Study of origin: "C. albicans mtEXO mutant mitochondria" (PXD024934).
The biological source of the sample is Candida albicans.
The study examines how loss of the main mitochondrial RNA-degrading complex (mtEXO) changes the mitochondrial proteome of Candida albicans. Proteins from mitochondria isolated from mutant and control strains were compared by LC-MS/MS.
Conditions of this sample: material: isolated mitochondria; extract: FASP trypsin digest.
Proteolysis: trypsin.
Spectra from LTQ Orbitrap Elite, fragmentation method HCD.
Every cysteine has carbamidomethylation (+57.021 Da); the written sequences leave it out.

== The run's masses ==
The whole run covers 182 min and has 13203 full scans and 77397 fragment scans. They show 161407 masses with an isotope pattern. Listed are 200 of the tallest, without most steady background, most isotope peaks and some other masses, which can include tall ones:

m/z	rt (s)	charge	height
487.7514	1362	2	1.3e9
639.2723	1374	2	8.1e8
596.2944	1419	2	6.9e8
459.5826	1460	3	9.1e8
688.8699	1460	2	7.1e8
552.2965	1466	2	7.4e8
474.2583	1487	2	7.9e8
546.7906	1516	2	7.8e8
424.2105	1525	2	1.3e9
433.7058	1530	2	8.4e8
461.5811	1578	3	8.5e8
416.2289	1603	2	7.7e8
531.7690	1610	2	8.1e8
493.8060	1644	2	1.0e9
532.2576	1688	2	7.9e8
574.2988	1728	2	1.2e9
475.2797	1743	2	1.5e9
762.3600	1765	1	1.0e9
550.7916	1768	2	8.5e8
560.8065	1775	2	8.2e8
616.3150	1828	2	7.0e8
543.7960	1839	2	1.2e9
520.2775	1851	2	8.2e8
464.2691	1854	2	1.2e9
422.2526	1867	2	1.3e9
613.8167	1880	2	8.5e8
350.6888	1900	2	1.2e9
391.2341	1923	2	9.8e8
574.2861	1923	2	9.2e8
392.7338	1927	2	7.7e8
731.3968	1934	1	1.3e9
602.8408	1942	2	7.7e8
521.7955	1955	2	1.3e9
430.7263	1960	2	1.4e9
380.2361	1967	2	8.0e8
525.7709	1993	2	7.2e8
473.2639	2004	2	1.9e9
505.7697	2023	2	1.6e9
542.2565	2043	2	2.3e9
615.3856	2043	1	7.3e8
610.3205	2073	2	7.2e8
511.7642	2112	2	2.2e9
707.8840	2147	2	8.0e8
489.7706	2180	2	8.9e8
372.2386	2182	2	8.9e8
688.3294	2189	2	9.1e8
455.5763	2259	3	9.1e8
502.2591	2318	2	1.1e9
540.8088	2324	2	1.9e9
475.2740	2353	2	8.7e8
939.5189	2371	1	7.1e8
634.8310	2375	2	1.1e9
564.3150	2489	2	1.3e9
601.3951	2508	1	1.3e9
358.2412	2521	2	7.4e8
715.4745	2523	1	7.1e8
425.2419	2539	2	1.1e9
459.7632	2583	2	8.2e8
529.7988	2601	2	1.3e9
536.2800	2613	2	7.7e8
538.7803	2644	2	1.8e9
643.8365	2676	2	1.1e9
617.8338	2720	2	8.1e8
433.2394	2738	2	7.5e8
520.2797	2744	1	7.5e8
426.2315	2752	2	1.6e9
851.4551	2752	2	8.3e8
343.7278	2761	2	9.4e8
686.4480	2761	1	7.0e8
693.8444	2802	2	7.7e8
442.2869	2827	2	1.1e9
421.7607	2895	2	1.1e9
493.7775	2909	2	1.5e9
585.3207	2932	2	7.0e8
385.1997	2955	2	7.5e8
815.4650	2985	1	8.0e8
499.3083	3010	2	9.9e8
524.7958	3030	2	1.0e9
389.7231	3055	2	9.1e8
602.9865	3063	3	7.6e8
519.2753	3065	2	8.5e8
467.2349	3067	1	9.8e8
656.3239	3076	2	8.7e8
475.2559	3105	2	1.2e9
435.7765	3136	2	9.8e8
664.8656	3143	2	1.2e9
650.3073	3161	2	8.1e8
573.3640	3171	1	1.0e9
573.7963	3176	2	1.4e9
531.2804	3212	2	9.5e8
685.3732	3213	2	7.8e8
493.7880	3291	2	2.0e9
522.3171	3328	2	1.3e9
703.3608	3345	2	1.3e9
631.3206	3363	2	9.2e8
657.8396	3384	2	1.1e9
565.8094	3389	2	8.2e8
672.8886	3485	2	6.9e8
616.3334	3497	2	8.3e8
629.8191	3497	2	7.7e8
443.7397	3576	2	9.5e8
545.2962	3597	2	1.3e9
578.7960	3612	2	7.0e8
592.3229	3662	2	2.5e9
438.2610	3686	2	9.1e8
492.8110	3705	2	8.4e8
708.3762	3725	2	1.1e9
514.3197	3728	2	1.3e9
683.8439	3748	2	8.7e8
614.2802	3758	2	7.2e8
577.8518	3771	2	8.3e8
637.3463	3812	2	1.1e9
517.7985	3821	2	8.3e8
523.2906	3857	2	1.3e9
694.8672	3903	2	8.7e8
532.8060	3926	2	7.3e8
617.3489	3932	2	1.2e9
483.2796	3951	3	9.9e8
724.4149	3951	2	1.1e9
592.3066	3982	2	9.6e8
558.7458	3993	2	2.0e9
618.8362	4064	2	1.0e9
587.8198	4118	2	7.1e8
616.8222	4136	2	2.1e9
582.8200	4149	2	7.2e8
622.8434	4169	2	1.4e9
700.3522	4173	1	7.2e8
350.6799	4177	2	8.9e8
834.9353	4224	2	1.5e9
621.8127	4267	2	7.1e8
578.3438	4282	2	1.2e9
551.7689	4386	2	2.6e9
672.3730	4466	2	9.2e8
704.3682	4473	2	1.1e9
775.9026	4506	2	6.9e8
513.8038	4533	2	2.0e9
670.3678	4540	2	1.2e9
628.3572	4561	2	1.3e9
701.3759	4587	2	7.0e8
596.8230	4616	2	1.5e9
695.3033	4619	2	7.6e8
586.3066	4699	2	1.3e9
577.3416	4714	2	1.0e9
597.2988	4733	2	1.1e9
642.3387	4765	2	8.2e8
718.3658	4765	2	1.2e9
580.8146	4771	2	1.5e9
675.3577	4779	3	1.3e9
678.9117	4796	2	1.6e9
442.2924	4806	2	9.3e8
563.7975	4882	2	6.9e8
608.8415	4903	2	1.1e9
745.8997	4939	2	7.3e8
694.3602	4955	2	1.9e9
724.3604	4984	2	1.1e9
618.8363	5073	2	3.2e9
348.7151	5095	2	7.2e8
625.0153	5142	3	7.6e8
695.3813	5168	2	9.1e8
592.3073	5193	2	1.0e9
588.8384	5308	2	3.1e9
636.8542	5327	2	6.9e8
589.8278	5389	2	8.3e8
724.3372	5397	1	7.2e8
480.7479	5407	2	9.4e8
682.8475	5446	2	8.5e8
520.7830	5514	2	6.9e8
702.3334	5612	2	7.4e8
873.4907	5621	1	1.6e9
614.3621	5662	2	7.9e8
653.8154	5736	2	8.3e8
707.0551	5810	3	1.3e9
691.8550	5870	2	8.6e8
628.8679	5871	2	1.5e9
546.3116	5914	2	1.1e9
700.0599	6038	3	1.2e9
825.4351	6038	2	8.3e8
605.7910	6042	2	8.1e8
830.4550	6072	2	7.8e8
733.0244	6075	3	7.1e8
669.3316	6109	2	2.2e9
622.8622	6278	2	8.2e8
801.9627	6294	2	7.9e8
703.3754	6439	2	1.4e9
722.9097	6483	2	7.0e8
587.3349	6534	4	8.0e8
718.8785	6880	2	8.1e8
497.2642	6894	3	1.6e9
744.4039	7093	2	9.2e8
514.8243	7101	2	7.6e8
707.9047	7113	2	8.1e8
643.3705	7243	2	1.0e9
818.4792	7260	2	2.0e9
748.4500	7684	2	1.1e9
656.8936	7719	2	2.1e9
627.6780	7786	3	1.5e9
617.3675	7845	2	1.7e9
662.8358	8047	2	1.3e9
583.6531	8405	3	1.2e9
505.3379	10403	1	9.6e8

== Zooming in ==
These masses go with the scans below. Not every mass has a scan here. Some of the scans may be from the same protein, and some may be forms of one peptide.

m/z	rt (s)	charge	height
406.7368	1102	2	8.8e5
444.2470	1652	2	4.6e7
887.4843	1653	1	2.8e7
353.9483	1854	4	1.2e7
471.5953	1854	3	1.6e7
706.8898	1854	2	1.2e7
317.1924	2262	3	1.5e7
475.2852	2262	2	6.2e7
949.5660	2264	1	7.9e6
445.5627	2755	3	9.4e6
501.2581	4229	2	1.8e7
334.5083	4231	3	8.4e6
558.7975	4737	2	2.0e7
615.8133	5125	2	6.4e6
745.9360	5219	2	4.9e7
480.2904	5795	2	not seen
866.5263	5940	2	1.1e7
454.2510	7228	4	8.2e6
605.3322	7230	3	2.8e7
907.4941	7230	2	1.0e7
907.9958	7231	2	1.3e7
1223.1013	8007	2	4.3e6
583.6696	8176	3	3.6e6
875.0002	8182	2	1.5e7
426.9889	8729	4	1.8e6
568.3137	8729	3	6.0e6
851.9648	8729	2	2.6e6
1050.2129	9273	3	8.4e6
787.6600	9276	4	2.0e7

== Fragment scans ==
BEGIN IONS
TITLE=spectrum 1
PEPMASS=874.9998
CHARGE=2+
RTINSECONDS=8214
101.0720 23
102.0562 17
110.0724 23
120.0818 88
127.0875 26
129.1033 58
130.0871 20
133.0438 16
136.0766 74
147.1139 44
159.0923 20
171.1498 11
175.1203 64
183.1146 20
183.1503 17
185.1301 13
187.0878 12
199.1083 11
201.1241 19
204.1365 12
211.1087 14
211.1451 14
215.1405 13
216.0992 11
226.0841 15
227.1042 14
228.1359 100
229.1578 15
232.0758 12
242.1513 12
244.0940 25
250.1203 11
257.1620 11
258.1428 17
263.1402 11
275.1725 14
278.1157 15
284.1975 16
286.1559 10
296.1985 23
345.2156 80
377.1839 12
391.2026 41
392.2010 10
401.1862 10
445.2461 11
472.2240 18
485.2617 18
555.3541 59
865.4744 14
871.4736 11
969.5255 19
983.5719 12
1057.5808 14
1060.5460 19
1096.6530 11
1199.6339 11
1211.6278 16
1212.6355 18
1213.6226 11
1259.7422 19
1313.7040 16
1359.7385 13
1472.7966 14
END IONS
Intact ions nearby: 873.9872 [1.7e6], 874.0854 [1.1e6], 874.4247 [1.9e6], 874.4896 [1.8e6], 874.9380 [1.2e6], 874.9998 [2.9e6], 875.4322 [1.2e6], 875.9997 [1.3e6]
Matched peaks:
147.11 y1
345.22 y3
555.35 y5
983.57 y9
1096.65 y10
1259.74 y11
228.14 b2
391.20 b3
129.10 y1-H2O
130.09 y1-NH3
211.11 b2-NH3
377.18 internal-NYV
136.08 immonium Y
Candidates:
1. INYVYIDTLVPIPTK, probability 99%

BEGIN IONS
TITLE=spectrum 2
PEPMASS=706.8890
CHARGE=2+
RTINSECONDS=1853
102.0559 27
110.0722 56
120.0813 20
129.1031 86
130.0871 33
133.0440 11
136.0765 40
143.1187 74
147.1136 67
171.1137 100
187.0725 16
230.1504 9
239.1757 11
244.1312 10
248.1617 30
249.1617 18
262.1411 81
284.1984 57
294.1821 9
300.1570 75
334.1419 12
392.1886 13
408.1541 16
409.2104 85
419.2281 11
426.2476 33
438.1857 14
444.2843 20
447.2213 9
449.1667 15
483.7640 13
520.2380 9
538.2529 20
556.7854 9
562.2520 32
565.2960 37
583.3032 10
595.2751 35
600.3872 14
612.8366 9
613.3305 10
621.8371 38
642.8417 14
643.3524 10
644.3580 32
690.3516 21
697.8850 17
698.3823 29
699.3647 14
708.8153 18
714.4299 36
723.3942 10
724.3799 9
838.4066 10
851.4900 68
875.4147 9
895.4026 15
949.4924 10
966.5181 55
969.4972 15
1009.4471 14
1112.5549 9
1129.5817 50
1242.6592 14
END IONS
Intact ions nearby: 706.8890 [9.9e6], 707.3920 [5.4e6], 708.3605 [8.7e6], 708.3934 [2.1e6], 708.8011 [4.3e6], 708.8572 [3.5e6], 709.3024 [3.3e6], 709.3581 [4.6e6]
Matched peaks:
147.11 y1
248.16 y2
444.28 y4
600.39 y5
714.43 y6
851.49 y7
426.25 y7²⁺
966.52 y8
483.76 y8²⁺
1129.58 y9
565.30 y9²⁺
1242.66 y10
621.84 y10²⁺
171.11 b2
284.20 b3
969.50 b8
129.10 y1-H2O
130.09 y1-NH3
230.15 y2-H2O
949.49 y8-NH3
1112.55 y9-NH3
556.79 y9-NH3²⁺
612.84 y10-H2O²⁺
143.12 a2
697.89 parent-H2O²⁺
698.38 parent-NH3²⁺
110.07 immonium H
136.08 immonium Y
Candidates:
1. GLLYDHNRPVTK, probability 99%

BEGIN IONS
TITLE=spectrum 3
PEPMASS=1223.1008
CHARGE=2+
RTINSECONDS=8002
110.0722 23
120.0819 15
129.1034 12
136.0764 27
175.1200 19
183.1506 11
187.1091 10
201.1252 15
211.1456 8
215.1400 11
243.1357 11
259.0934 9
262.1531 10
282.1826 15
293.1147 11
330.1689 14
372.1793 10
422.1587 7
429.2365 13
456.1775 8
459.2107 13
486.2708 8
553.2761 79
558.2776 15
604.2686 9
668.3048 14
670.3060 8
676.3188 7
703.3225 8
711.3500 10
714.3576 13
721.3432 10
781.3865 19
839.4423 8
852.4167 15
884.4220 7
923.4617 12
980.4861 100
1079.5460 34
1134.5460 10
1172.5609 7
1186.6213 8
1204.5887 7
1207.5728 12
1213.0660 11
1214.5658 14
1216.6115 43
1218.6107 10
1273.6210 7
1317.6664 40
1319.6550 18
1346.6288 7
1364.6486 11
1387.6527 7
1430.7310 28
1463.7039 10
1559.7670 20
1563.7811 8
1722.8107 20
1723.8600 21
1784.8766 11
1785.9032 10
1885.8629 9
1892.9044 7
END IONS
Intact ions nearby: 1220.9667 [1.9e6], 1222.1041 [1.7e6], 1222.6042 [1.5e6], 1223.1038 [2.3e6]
Matched peaks:
175.12 y1
262.15 y2
553.28 y5
668.30 y6
781.39 y7
852.42 y8
923.46 y9
980.49 y10
1079.55 y11
1216.61 y12
1317.67 y13
1430.73 y14
1559.77 y15
1172.56 y21²⁺
187.11 b2
429.24 b4
558.28 b5
721.34 b6
1364.65 b11
1463.70 b12
282.18 b3-H2O
703.32 b6-H2O
1346.63 b11-H2O
201.13 internal-SI
215.14 internal-LT
243.14 internal-IE
259.09 internal-EE
293.11 internal-EY
330.17 internal-SIE
372.18 internal-IEE
422.16 internal-EEY
456.18 internal-EYY
459.21 internal-SIEE
110.07 immonium H
120.08 immonium F
136.08 immonium Y
Candidates:
1. VSIEEYYELTHVGAALDSGFSR via the M+2 peak, probability 99%

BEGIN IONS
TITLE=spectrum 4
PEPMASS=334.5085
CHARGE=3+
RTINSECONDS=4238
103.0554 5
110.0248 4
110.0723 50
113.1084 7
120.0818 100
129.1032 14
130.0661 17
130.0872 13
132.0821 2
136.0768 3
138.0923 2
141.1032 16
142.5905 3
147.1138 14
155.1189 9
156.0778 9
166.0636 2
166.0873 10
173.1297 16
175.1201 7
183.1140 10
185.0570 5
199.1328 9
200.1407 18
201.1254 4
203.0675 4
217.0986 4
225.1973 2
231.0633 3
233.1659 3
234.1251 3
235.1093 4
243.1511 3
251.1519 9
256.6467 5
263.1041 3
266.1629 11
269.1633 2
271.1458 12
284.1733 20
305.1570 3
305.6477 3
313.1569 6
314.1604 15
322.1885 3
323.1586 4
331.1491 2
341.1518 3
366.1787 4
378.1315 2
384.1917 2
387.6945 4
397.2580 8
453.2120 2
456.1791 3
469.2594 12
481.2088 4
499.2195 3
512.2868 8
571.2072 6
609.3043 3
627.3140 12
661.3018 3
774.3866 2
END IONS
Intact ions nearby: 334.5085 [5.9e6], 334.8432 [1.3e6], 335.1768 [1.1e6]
Matched peaks:
147.11 y1
284.17 y2
142.59 y2²⁺
397.26 y3
199.13 y3²⁺
512.29 y4
256.65 y4²⁺
627.31 y5
314.16 y5²⁺
774.39 y6
387.69 y6²⁺
129.10 y1-H2O
130.09 y1-NH3
266.16 y2-H2O
609.30 y5-H2O
305.16 y5-H2O²⁺
305.65 y5-NH3²⁺
200.14 a2
203.07 internal-DD-CO
231.06 internal-DD
235.11 internal-FD-CO
251.15 internal-LH
263.10 internal-FD
366.18 internal-DLH
378.13 internal-FDD
481.21 internal-DDLH
110.07 immonium H
120.08 immonium F
Candidates:
1. NLFDDLHK, probability 99%

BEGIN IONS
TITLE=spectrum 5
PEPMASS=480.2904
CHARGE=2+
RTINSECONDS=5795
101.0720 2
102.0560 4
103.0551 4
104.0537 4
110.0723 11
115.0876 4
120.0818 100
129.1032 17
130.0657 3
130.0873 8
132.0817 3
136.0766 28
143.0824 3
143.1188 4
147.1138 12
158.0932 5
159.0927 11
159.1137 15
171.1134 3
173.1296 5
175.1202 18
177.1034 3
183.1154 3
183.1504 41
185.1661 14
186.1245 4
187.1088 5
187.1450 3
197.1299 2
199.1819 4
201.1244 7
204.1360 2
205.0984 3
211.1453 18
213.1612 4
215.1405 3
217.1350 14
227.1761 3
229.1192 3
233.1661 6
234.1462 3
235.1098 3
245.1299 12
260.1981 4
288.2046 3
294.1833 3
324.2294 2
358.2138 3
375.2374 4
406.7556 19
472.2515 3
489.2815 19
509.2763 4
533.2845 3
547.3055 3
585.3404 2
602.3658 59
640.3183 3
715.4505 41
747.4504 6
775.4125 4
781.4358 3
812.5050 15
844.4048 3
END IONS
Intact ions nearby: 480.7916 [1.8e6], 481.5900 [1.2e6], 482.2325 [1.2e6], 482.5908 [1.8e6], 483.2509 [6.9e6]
Matched peaks:
175.12 y1
288.20 y2
375.24 y3
489.28 y4
602.37 y5
715.45 y6
812.51 y7
406.76 y7²⁺
245.13 b2
358.21 b3
585.34 b5
158.09 y1-NH3
472.25 y4-NH3
217.14 a2
173.13 internal-SL-CO
183.12 internal-SL-H2O
183.15 internal-PI-CO
199.18 internal-IL-CO
201.12 internal-SL
211.15 internal-PI
227.18 internal-IL
324.23 internal-PIL
120.08 immonium F
Candidates:
1. FPILNSLR, probability 99%

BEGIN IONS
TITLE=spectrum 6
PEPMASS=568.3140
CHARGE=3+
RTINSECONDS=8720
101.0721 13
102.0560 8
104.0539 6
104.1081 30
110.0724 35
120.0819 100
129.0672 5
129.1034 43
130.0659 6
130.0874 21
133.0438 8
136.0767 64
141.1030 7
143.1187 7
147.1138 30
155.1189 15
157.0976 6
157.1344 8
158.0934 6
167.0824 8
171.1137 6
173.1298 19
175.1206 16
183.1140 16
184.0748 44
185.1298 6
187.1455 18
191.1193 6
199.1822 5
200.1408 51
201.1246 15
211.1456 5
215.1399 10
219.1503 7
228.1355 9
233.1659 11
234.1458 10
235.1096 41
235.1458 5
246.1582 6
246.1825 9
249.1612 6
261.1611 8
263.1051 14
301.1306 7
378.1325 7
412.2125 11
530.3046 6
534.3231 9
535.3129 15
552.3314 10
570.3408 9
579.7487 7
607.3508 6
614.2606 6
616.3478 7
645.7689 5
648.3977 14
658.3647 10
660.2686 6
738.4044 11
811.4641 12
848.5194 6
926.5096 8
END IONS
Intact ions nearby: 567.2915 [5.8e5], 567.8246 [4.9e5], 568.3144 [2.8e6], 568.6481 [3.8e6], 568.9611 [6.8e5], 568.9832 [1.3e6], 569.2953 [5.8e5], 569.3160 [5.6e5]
Matched peaks:
147.11 y1
246.18 y2
607.35 y5
738.40 y12²⁺
228.14 b2
129.10 y1-H2O
130.09 y1-NH3
200.14 a2
378.13 internal-FDD
110.07 immonium H
120.08 immonium F
Candidates:
1. NLFDDLHKLDVFVK, probability 90%

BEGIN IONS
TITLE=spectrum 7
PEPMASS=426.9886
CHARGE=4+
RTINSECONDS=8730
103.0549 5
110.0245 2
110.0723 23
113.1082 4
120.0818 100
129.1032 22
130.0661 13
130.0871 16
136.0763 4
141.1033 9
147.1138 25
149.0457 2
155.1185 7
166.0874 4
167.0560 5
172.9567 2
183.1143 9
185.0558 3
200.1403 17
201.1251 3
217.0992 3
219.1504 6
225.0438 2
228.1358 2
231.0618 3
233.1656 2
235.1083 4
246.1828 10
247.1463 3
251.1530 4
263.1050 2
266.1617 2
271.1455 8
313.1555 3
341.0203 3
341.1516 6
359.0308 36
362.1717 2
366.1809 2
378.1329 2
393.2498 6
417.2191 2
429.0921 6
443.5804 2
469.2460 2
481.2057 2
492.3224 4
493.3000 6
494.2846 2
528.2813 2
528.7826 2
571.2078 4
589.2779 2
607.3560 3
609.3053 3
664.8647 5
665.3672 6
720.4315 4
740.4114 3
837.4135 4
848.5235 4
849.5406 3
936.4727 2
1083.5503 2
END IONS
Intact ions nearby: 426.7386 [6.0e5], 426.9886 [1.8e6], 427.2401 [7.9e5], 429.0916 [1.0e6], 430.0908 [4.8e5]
Matched peaks:
147.11 y1
246.18 y2
393.25 y3
492.32 y4
607.36 y5
720.43 y6
848.52 y7
493.30 y8²⁺
664.86 y11²⁺
443.58 y11³⁺
228.14 b2
129.10 y1-H2O
130.09 y1-NH3
200.14 a2
219.15 internal-VF-CO
231.06 internal-DD
235.11 internal-FD-CO
247.15 internal-VF
251.15 internal-LH
263.11 internal-FD
266.16 internal-HK
362.17 internal-DVF
366.18 internal-DLH
378.13 internal-FDD
481.21 internal-DDLH
110.07 immonium H
120.08 immonium F
665.37 y11²⁺ iso1
Candidates:
1. NLFDDLHKLDVFVK via the M+2 peak, probability 99%

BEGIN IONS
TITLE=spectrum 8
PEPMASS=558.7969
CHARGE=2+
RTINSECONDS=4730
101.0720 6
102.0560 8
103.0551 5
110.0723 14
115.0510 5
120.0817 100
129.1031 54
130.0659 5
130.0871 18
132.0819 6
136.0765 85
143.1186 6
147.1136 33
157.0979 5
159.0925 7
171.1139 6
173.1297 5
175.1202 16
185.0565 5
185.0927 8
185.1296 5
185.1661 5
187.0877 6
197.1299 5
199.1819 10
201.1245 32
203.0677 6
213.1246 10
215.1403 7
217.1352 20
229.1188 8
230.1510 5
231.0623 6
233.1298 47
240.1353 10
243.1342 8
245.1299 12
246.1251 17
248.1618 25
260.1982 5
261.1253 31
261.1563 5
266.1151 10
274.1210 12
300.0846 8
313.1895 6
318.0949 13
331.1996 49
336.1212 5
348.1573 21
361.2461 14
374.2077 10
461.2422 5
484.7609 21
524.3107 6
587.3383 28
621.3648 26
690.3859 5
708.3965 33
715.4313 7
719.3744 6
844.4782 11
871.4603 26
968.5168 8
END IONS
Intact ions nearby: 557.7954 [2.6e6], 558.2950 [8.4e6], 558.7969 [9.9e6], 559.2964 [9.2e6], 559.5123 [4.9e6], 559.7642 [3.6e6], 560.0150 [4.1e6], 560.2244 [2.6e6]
Matched peaks:
147.11 y1
248.16 y2
361.25 y3
524.31 y4
621.36 y5
708.40 y6
871.46 y7
968.52 y8
484.76 y8²⁺
245.13 b2
129.10 y1-H2O
130.09 y1-NH3
230.15 y2-H2O
690.39 y6-H2O
217.14 a2
157.10 internal-SP-CO
185.09 internal-SP
197.13 internal-LT-H2O
215.14 internal-LT
233.13 internal-PY-CO
261.13 internal-PY
348.16 internal-PYS
374.21 internal-PYL
461.24 internal-SPYL
120.08 immonium F
136.08 immonium Y
Candidates:
1. FPYSPYLTK via the M+1 peak, probability 99%

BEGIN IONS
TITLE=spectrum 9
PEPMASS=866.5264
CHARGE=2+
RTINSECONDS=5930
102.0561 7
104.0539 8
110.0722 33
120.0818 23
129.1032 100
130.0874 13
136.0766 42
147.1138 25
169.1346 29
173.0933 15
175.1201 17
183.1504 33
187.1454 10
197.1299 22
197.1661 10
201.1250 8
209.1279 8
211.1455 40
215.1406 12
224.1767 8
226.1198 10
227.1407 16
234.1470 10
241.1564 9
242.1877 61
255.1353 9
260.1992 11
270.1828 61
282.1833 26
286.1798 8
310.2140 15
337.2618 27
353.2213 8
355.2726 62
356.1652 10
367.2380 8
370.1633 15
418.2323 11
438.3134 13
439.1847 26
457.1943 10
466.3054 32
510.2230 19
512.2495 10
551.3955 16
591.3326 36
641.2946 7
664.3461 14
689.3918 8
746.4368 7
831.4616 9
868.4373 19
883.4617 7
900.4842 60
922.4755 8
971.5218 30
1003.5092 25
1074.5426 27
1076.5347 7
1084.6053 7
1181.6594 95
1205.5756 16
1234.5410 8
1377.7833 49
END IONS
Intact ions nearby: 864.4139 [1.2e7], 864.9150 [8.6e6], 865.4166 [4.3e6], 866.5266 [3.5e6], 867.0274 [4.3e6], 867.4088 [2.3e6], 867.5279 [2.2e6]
Matched peaks:
147.11 y1
260.20 y2
689.39 y6
900.48 y8
971.52 y9
1084.61 y10
1181.66 y11
591.33 y11²⁺
1377.78 y13
242.19 b2
355.27 b3
551.40 b5
129.10 y1-H2O
130.09 y1-NH3
883.46 y8-NH3
224.18 b2-H2O
337.26 b3-H2O
282.18 internal-PIA
310.21 internal-LPV
438.31 internal-KLPV
512.25 internal-PNSNV
641.29 internal-PNSNVE
102.06 immonium E
Candidates:
1. LKLPVPIAPNSNVELK, probability 99%

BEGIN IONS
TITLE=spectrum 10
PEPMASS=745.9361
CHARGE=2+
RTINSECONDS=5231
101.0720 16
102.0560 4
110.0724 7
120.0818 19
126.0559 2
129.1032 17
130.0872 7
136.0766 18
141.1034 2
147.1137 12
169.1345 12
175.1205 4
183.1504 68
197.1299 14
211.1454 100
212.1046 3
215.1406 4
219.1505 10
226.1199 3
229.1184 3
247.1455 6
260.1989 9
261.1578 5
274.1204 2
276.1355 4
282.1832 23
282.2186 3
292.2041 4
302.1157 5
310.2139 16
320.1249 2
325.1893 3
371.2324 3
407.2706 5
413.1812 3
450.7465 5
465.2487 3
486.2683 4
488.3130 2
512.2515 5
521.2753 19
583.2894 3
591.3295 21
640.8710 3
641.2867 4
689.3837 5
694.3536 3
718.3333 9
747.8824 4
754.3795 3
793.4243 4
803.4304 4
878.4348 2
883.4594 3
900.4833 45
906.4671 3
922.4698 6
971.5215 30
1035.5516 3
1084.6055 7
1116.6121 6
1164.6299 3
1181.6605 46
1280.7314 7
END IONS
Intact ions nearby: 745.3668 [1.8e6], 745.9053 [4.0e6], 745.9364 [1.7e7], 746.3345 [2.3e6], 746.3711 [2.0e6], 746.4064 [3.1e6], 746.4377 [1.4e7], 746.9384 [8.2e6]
Relative to scan 9, this peptide measures about 241.18 Da lighter. The peaks in common include scan 9's y1, y2, y6, y8, y9, y10, y11 and y11²⁺. Moved by the same mass: scan 9's b5 to 310.21 (b3 here).
Matched peaks:
147.11 y1
260.20 y2
488.31 y4
689.38 y6
803.43 y7
900.48 y8
450.75 y8²⁺
971.52 y9
486.27 y9²⁺
1084.61 y10
1181.66 y11
591.33 y11²⁺
1280.73 y12
640.87 y12²⁺
211.15 b2
310.21 b3
407.27 b4
129.10 y1-H2O
130.09 y1-NH3
371.23 y3-H2O
883.46 y8-NH3
1164.63 y11-NH3
292.20 b3-H2O
183.15 a2
282.22 a3
169.13 internal-PV-CO
197.13 internal-PV
212.10 internal-PN
229.12 internal-VE
282.18 internal-PIA
413.18 internal-PNSN
512.25 internal-PNSNV
102.06 immonium E
Candidates:
1. LPVPIAPNSNVELK, probability 99%

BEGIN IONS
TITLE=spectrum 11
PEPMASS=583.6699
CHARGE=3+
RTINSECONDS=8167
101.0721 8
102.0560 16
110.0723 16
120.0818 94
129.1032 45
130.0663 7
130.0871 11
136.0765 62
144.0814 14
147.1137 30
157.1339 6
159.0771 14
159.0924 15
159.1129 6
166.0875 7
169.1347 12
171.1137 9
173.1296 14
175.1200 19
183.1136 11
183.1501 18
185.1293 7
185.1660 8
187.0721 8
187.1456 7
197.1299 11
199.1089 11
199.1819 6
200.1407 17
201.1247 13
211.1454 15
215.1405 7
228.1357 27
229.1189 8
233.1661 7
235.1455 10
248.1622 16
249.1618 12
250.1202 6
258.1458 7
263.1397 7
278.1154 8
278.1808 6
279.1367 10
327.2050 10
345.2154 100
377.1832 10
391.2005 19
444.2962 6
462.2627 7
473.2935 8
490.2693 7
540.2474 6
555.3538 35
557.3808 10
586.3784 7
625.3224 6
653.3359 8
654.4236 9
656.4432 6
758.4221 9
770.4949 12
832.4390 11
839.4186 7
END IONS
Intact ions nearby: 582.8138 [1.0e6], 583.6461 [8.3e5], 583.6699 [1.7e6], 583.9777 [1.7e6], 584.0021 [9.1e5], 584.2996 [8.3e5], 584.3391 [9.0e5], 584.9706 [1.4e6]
The same neutral mass as scan 1, at another charge. The peaks in common include that scan's b2, b3, y1, y3 and y5.
Matched peaks:
147.11 y1
248.16 y2
345.22 y3
555.35 y5
278.18 y5²⁺
654.42 y6
228.14 b2
391.20 b3
490.27 b4
653.34 b5
129.10 y1-H2O
130.09 y1-NH3
327.21 y3-H2O
200.14 a2
377.18 internal-NYV
540.25 internal-NYVY
136.08 immonium Y
Candidates:
1. INYVYIDTLVPIPTK, probability 99%

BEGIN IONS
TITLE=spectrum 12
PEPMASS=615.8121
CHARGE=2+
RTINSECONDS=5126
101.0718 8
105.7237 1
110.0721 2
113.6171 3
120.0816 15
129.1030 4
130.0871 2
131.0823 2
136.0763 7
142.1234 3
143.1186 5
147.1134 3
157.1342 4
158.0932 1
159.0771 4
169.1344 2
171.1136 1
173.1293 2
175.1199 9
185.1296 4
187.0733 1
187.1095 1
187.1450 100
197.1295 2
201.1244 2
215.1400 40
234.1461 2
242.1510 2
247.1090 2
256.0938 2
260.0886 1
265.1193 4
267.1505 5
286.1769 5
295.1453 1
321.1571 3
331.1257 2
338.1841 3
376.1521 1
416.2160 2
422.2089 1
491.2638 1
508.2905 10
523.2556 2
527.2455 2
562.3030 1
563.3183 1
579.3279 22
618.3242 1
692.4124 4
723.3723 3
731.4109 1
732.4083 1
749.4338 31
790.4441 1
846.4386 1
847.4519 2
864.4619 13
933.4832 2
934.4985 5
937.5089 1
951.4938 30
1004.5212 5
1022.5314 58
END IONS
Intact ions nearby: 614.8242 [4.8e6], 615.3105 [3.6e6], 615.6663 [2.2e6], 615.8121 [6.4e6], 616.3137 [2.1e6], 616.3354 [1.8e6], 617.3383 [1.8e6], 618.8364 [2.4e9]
Matched peaks:
147.11 y1
234.15 y2
422.21 y4
523.26 y5
723.37 y7
937.51 y9
129.10 y1-H2O
130.09 y1-NH3
618.32 y6-H2O
376.15 b3-H2O
265.12 a2
136.08 immonium Y
Candidates:
1. EYTLSLTGMSK via the M+1 peak, probability 85%
2. anything else, probability 15%

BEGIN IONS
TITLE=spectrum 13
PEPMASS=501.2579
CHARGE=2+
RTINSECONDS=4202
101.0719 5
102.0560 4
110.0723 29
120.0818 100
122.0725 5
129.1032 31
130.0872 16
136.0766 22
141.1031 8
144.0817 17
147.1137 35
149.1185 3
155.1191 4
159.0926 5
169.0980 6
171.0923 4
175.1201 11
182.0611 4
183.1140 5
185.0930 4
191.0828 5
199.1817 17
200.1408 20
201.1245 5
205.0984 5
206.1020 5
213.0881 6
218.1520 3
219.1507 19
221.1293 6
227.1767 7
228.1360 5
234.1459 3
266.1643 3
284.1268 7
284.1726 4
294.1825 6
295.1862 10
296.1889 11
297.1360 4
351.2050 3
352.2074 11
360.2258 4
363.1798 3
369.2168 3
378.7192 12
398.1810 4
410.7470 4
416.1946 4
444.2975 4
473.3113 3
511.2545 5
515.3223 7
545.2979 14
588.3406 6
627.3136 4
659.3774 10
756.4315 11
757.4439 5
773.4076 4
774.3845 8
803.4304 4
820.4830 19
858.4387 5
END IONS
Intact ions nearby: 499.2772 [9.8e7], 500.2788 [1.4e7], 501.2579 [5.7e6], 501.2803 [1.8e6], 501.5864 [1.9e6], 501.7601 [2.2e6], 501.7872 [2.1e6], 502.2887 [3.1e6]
The same neutral mass as scan 4, at another charge. Recurring here: scan 4's y1, y2, y5 and y6.
Matched peaks:
147.11 y1
284.17 y2
627.31 y5
774.38 y6
228.14 b2
129.10 y1-H2O
130.09 y1-NH3
266.16 y2-H2O
200.14 a2
110.07 immonium H
120.08 immonium F
Candidates:
1. NLFDDLHK, probability 98%
Apparently also in the isolation window: VFPADINVK, 2+, precursor 501.79. Ions: y3 360.23, y4 473.31, y5 588.34, y6 659.38, y7 756.43

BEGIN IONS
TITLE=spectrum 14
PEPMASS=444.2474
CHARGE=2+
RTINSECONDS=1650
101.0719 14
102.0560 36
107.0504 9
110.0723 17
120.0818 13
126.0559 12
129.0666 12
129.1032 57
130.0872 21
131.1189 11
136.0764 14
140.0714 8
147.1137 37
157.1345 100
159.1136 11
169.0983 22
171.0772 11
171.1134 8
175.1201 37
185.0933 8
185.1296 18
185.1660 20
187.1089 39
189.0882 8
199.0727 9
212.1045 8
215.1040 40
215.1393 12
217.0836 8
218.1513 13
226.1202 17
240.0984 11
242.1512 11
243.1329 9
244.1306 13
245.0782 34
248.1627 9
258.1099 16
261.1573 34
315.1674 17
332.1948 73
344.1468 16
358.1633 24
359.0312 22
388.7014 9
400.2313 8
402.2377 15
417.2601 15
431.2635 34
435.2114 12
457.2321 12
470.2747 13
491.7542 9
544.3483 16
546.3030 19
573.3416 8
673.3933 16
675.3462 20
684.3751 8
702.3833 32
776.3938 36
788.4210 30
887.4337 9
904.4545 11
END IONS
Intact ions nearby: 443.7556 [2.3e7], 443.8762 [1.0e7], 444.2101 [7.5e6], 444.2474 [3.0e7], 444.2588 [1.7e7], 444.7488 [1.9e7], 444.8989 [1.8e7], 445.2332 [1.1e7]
Matched peaks:
147.11 y1
261.16 y2
332.19 y3
431.26 y4
544.35 y5
673.39 y6
788.42 y7
215.10 b2
344.15 b3
457.23 b4
129.10 y1-H2O
130.09 y1-NH3
244.13 y2-NH3
315.17 y3-NH3
187.11 a2
358.16 internal-DEI
102.06 immonium E
Candidates:
1. VDEIVANK, probability 99%

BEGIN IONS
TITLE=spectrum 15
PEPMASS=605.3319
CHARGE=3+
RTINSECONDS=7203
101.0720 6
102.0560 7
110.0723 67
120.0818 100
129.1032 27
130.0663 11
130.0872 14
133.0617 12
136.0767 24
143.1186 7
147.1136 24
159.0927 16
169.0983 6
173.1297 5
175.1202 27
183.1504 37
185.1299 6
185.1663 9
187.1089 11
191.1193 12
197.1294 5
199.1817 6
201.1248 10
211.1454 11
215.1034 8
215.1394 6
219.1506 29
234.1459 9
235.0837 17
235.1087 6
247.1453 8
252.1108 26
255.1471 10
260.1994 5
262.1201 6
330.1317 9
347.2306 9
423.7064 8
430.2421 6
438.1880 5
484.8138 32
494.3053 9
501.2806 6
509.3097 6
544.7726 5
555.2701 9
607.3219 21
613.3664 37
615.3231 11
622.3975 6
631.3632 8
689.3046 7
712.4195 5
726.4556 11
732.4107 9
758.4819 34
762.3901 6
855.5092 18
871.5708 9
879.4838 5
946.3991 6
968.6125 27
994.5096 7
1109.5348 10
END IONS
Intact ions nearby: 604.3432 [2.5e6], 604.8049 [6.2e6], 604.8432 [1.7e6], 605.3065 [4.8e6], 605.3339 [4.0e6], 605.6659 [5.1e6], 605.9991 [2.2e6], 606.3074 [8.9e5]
Matched peaks:
175.12 y1
613.37 y5
726.46 y6
855.51 y7
252.11 b2
438.19 b3
423.71 b7²⁺
544.77 b9²⁺
235.08 b2-NH3
102.06 immonium E
110.07 immonium H
159.09 immonium W
Candidates:
1. NHWALSHLELPLLDR, probability 99%

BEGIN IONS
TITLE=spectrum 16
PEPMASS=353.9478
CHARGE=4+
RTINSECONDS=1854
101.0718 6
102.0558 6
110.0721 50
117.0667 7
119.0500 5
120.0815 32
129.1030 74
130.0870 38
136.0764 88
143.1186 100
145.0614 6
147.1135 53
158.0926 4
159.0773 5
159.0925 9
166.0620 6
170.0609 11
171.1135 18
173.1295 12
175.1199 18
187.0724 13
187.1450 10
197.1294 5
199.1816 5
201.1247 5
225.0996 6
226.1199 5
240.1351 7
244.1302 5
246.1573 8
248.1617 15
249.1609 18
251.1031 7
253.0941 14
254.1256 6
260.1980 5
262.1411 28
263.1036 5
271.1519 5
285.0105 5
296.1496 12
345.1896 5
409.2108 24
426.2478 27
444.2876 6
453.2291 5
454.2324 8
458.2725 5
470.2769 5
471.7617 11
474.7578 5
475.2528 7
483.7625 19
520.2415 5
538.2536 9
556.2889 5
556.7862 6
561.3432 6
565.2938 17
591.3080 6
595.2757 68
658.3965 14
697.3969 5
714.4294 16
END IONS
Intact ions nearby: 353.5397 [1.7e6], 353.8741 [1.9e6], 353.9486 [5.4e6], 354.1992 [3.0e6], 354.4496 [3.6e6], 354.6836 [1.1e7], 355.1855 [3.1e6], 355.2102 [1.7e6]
Same neutral mass as scan 2, at another charge and at about the same time. Recurring here: that scan's b2, y1, y2, y4, y6, y7²⁺, y8²⁺ and y9²⁺.
Matched peaks:
147.11 y1
248.16 y2
444.29 y4
714.43 y6
426.25 y7²⁺
483.76 y8²⁺
565.29 y9²⁺
171.11 b2
129.10 y1-H2O
130.09 y1-NH3
697.40 y6-NH3
474.76 y8-H2O²⁺
475.25 y8-NH3²⁺
556.29 y9-H2O²⁺
556.79 y9-NH3²⁺
143.12 a2
173.13 internal-VT-CO
197.13 internal-PV
201.12 internal-VT
225.10 internal-DH-CO
253.09 internal-DH
271.15 internal-NR
110.07 immonium H
136.08 immonium Y
Candidates:
1. GLLYDHNRPVTK, probability 99%

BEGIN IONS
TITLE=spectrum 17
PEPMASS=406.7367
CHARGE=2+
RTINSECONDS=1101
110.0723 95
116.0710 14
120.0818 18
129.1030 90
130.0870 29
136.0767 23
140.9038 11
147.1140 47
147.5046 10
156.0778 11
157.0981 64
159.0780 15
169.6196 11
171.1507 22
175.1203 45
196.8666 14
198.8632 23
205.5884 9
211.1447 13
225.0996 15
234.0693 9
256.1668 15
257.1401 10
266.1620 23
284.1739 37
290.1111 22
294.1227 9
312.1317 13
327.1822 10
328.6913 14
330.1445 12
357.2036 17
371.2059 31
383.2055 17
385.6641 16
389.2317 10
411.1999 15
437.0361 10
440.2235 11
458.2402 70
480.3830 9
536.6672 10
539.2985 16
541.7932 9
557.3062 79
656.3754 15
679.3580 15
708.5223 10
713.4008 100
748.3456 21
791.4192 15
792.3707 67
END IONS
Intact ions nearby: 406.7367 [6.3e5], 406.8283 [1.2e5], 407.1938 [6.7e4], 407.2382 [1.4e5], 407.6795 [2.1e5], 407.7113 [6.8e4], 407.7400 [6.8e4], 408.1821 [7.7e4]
Matched peaks:
147.11 y1
284.17 y2
371.21 y3
458.24 y4
557.31 y5
656.38 y6
328.69 y6²⁺
713.40 y7
357.20 y7²⁺
157.10 b2
256.17 b3
130.09 y1-NH3
266.16 y2-H2O
440.22 y4-H2O
539.30 y5-H2O
129.10 a2
225.10 internal-SH
294.12 internal-SSH-H2O
312.13 internal-SSH
411.20 internal-VSSH
110.07 immonium H
Candidates:
1. VGVVSSHK, probability 99%

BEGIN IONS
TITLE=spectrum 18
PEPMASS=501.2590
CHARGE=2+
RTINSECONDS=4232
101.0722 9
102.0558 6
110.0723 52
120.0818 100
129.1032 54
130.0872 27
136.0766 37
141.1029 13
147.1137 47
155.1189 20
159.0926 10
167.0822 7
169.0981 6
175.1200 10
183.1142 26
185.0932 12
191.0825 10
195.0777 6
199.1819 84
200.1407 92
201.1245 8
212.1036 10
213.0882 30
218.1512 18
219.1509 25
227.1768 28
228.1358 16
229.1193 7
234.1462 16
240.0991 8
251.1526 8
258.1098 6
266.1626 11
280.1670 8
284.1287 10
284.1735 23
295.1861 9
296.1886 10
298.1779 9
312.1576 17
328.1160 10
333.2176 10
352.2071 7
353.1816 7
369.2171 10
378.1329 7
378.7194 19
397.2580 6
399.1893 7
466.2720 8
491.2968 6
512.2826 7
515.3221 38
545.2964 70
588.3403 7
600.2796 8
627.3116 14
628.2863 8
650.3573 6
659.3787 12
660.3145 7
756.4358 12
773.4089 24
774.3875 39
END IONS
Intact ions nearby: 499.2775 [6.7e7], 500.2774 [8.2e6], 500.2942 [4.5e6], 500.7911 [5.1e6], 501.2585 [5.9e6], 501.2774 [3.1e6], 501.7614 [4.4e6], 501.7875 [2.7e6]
The same neutral mass as scan 4, at another charge and at about the same time. Shared peaks include scan 4's y1, y2, y3, y4, y5 and y6.
Matched peaks:
147.11 y1
284.17 y2
397.26 y3
512.28 y4
627.31 y5
774.39 y6
228.14 b2
129.10 y1-H2O
130.09 y1-NH3
266.16 y2-H2O
200.14 a2
378.13 internal-FDD
110.07 immonium H
120.08 immonium F
Candidates:
1. NLFDDLHK, probability 99%

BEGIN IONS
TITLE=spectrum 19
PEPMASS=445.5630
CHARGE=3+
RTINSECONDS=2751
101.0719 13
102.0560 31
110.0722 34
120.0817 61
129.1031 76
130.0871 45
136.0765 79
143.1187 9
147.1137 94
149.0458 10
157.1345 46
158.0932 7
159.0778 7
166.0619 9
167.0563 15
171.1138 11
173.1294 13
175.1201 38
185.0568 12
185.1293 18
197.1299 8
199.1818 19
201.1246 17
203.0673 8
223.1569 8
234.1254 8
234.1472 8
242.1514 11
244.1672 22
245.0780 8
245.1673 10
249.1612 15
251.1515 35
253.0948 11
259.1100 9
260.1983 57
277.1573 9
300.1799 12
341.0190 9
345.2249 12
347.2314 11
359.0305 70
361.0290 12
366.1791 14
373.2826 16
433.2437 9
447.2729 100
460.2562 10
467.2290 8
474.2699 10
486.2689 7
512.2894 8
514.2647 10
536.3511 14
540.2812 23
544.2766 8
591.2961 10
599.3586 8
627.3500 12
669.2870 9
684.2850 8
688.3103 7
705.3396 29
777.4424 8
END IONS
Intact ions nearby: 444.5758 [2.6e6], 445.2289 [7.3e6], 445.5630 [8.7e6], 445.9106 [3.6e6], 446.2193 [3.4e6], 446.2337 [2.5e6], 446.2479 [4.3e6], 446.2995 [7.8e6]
Matched peaks:
147.11 y1
260.20 y2
373.28 y3
536.35 y4
251.15 b2
366.18 b3
467.23 b4
669.29 b6
129.10 y1-H2O
130.09 y1-NH3
223.16 a2
102.06 immonium E
110.07 immonium H
136.08 immonium Y
Candidates:
1. LHDTSDEYIIK via the M+1 peak, probability 99%

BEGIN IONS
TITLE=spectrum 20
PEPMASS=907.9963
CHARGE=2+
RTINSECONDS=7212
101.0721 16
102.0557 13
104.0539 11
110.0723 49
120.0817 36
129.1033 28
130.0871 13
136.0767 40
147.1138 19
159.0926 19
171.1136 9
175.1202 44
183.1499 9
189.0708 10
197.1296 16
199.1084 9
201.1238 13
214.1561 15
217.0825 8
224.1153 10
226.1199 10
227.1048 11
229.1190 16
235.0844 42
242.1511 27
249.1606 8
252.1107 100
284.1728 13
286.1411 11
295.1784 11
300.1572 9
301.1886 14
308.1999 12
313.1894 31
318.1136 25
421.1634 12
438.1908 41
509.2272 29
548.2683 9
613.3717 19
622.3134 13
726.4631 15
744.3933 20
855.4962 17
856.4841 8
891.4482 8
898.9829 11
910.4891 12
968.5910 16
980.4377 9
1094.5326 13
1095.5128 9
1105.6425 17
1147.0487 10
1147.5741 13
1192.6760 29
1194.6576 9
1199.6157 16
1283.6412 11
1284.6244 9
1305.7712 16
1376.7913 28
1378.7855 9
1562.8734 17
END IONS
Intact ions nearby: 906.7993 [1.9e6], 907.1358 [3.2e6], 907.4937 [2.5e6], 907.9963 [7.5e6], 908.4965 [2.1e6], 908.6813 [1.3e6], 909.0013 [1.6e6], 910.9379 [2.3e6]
Matched peaks:
175.12 y1
613.37 y5
726.46 y6
855.50 y7
968.59 y8
1105.64 y9
1192.68 y10
1305.77 y11
1376.79 y12
1562.87 y13
252.11 b2
438.19 b3
509.23 b4
622.31 b5
235.08 b2-NH3
421.16 b3-NH3
224.12 a2
898.98 parent-NH3²⁺
201.12 internal-LS
229.12 internal-LD
102.06 immonium E
110.07 immonium H
159.09 immonium W
Candidates:
1. NHWALSHLELPLLDR via the M+1 peak, probability 99%

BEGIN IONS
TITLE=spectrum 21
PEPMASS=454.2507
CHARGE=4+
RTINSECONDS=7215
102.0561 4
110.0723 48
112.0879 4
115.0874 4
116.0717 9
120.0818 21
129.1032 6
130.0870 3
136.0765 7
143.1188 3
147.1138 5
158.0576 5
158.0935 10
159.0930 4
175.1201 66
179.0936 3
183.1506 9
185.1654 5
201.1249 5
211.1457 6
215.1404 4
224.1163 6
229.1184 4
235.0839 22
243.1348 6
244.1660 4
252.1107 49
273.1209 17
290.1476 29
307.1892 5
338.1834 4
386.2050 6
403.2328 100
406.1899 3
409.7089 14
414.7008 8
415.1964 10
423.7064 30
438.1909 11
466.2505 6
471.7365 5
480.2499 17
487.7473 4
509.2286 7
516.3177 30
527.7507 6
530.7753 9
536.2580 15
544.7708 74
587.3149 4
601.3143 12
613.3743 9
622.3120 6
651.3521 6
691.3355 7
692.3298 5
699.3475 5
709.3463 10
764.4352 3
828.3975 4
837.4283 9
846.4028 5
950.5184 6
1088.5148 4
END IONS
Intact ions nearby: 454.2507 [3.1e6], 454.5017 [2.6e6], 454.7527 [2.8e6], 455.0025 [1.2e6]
Same neutral mass as scan 15, at another charge and at about the same time. Shared peaks include scan 15's b2, b3, b7²⁺, b9²⁺, y1 and y5.
Matched peaks:
175.12 y1
290.15 y2
403.23 y3
516.32 y4
613.37 y5
307.19 y5²⁺
252.11 b2
438.19 b3
509.23 b4
622.31 b5
709.35 b6
846.40 b7
423.71 b7²⁺
480.25 b8²⁺
544.77 b9²⁺
601.31 b10²⁺
158.09 y1-NH3
273.12 y2-NH3
386.21 y3-NH3
235.08 b2-NH3
691.34 b6-H2O
828.40 b7-H2O
414.70 b7-H2O²⁺
415.20 b7-NH3²⁺
471.74 b8-NH3²⁺
536.26 b9-NH3²⁺
224.12 a2
183.15 internal-LP-CO
201.12 internal-LS
211.15 internal-LP
215.14 internal-LE-CO
229.12 internal-LD
243.13 internal-LE
338.18 internal-LSH
102.06 immonium E
110.07 immonium H
112.09 immonium R-NH3
159.09 immonium W
Candidates:
1. NHWALSHLELPLLDR, probability 99%

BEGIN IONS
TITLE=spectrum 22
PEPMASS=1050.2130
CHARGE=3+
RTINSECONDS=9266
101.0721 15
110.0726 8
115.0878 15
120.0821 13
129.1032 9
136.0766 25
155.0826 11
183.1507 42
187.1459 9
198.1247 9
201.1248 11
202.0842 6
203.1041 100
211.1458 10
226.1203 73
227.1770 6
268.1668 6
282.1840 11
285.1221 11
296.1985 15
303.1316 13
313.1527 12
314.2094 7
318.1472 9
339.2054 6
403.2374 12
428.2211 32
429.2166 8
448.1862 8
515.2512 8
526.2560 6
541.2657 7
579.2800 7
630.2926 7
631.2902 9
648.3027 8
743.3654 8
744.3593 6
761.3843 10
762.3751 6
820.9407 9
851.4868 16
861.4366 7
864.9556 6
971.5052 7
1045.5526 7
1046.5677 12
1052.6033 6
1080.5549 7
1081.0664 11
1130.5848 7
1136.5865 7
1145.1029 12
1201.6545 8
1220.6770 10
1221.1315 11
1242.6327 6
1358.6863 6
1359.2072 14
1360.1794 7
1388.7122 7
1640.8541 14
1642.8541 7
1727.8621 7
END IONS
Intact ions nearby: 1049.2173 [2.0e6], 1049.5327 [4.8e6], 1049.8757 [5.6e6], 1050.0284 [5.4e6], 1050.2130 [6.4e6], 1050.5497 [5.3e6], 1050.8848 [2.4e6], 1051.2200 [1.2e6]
Matched peaks:
851.49 y7
1640.85 y14
820.94 y14²⁺
1727.86 y15
971.51 y17²⁺
1080.55 y19²⁺
1358.69 y24²⁺
318.15 b3
129.10 y1-H2O
101.07 immonium Q
110.07 immonium H
120.08 immonium F
136.08 immonium Y
Candidates:
1. YGPIAEDIQAFTLSPMGLLYDHNRPVTK via the M+2 peak, probability 90%

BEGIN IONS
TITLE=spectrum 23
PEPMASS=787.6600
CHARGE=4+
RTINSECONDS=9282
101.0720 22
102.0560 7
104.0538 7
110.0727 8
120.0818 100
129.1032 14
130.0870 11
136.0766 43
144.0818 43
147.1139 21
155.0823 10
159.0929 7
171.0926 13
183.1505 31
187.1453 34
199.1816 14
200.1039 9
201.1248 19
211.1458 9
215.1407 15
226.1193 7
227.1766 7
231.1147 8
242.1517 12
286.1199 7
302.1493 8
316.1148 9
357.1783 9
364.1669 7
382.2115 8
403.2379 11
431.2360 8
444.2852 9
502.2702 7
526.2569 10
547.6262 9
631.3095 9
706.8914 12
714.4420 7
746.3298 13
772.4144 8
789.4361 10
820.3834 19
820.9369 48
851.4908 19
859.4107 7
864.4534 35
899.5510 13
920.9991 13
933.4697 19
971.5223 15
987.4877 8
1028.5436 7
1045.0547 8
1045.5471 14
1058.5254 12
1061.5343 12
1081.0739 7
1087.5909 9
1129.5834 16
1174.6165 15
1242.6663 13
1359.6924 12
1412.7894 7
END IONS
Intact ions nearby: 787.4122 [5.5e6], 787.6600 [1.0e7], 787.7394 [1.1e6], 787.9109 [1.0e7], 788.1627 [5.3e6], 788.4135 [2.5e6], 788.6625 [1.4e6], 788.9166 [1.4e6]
Matched peaks:
147.11 y1
444.29 y4
851.49 y7
1129.58 y9
1242.67 y10
1412.79 y12
706.89 y12²⁺
772.41 y13²⁺
820.94 y14²⁺
547.63 y14³⁺
864.45 y15²⁺
921.00 y16²⁺
971.52 y17²⁺
1045.05 y18²⁺
431.24 b4
502.27 b5
631.31 b6
987.49 b9
1058.53 b10
129.10 y1-H2O
130.09 y1-NH3
403.24 a4
155.08 internal-GP
183.15 internal-PI-CO
187.15 internal-TL-CO
199.18 internal-LL-CO
200.10 internal-QA
201.12 internal-LS
211.15 internal-PI
215.14 internal-TL
227.18 internal-LL
242.15 internal-IQ
316.11 internal-AED
357.18 internal-DIQ
526.26 internal-PIAED
101.07 immonium Q
102.06 immonium E
104.05 immonium M
110.07 immonium H
120.08 immonium F
136.08 immonium Y
1045.55 y18²⁺ iso1
Candidates:
1. YGPIAEDIQAFTLSPMGLLYDHNRPVTK via the M+1 peak, probability 99%

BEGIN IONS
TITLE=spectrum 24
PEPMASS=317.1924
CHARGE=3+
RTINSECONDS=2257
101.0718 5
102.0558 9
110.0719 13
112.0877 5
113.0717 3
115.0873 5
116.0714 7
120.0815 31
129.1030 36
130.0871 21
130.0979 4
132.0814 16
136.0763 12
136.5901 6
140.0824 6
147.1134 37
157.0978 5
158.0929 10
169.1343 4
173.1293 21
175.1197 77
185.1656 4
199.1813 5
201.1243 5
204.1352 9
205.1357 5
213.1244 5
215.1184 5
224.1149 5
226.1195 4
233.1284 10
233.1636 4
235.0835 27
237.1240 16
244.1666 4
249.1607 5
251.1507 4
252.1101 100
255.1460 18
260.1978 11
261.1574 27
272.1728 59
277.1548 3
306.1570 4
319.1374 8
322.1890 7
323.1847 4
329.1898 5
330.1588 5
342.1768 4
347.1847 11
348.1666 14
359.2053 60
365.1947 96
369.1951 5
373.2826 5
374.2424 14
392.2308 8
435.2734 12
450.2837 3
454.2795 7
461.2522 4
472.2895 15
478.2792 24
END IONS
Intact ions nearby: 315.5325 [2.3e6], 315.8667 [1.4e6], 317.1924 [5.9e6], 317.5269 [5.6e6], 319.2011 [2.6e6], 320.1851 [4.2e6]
Matched peaks:
175.12 y1
272.17 y2
136.59 y2²⁺
359.21 y3
472.29 y4
252.11 b2
365.19 b3
478.28 b4
158.09 y1-NH3
255.15 y2-NH3
342.18 y3-NH3
454.28 y4-H2O
235.08 b2-NH3
347.18 b3-H2O
348.17 b3-NH3
461.25 b4-NH3
224.11 a2
450.28 a4
173.13 internal-LS-CO
201.12 internal-LS
251.15 internal-HL
110.07 immonium H
112.09 immonium R-NH3
Candidates:
1. NHLLLSPR, probability 99%

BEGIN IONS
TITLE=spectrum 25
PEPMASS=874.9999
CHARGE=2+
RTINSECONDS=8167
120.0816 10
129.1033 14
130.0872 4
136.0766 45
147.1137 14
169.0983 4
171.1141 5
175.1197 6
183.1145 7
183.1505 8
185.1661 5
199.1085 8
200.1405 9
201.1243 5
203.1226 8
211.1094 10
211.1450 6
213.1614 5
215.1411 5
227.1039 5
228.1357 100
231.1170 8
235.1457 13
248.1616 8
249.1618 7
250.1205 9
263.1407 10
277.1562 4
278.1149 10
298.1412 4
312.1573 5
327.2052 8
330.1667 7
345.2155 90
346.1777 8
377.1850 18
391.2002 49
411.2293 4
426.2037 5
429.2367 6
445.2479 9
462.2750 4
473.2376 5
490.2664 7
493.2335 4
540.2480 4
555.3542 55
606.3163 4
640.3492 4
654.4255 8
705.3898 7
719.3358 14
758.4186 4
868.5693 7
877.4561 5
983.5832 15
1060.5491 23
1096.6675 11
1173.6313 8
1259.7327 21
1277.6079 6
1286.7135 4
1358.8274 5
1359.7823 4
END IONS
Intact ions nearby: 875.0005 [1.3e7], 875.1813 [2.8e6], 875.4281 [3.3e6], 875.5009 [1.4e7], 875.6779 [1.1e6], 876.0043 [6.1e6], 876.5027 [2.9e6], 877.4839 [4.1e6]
Same precursor as scan 1. Shared peaks include that scan's b2, b3, y1, y3, y5, y9, y10 and y11.
Matched peaks:
147.11 y1
248.16 y2
345.22 y3
555.35 y5
654.43 y6
983.58 y9
1096.67 y10
1259.73 y11
228.14 b2
391.20 b3
490.27 b4
129.10 y1-H2O
130.09 y1-NH3
327.21 y3-H2O
211.11 b2-NH3
473.24 b4-NH3
200.14 a2
462.28 a4
171.11 internal-PT-CO
183.15 internal-PI-CO
185.17 internal-LV-CO
199.11 internal-PT
211.15 internal-PI
213.16 internal-LV
215.14 internal-TL
235.15 internal-YV-CO
249.16 internal-YI-CO
250.12 internal-NY-CO
263.14 internal-YV
277.16 internal-YI
278.11 internal-NY
312.16 internal-IDT-H2O
330.17 internal-IDT
377.19 internal-NYV
426.20 internal-YVY
429.24 internal-DTLV
493.23 internal-YIDT
540.25 internal-NYVY
136.08 immonium Y
Candidates:
1. INYVYIDTLVPIPTK, probability 99%

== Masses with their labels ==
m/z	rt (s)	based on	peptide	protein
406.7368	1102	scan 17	VGVVSSHK	OST1
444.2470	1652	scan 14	VDEIVANK	OST1
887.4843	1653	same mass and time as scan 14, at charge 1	VDEIVANK	OST1
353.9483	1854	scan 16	GLLYDHNRPVTK	OST1
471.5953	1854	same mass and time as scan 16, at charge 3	GLLYDHNRPVTK	OST1
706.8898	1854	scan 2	GLLYDHNRPVTK	OST1
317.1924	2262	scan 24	NHLLLSPR	OST1
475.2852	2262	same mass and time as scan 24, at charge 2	NHLLLSPR	OST1
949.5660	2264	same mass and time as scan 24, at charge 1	NHLLLSPR	OST1
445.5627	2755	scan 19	LHDTSDEYIIK via the M+1 peak	OST1
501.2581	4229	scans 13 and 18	NLFDDLHK	OST1
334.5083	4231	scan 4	NLFDDLHK	OST1
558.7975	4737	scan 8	FPYSPYLTK via the M+1 peak	OST1
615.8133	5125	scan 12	EYTLSLTGMSK via the M+1 peak	OST1
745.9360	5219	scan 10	LPVPIAPNSNVELK	OST1
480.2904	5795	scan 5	FPILNSLR	OST1
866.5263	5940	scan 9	LKLPVPIAPNSNVELK	OST1
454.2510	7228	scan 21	NHWALSHLELPLLDR	OST1
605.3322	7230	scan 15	NHWALSHLELPLLDR	OST1
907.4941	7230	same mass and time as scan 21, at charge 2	NHWALSHLELPLLDR	OST1
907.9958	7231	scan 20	NHWALSHLELPLLDR via the M+1 peak	OST1
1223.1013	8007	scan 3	VSIEEYYELTHVGAALDSGFSR via the M+2 peak	OST1
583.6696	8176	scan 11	INYVYIDTLVPIPTK	OST1
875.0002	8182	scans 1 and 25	INYVYIDTLVPIPTK	OST1
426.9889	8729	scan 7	NLFDDLHKLDVFVK via the M+2 peak	OST1
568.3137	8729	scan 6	NLFDDLHKLDVFVK	OST1
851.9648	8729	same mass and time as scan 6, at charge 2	NLFDDLHKLDVFVK	OST1
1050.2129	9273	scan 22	YGPIAEDIQAFTLSPMGLLYDHNRPVTK via the M+2 peak	OST1
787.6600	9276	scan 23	YGPIAEDIQAFTLSPMGLLYDHNRPVTK via the M+1 peak	OST1

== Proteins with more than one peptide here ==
- Scans 1, 2, 3, 4, 5, 6, 7, 8, 9, 10, 11, 12, 13, 14, 15, 16, 17, 18, 19, 20, 21, 22, 23, 24 and 25: 16 peptides of Dolichyl-diphosphooligosaccharide--protein glycosyltransferase subunit 1 (OST1, A0A1D8PK87). These scans cover residues 94-101, 105-135, 151-170, 200-227, 245-266, 279-293, 304-311, 315-322, 348-366 and 421-434 of its 470 residues.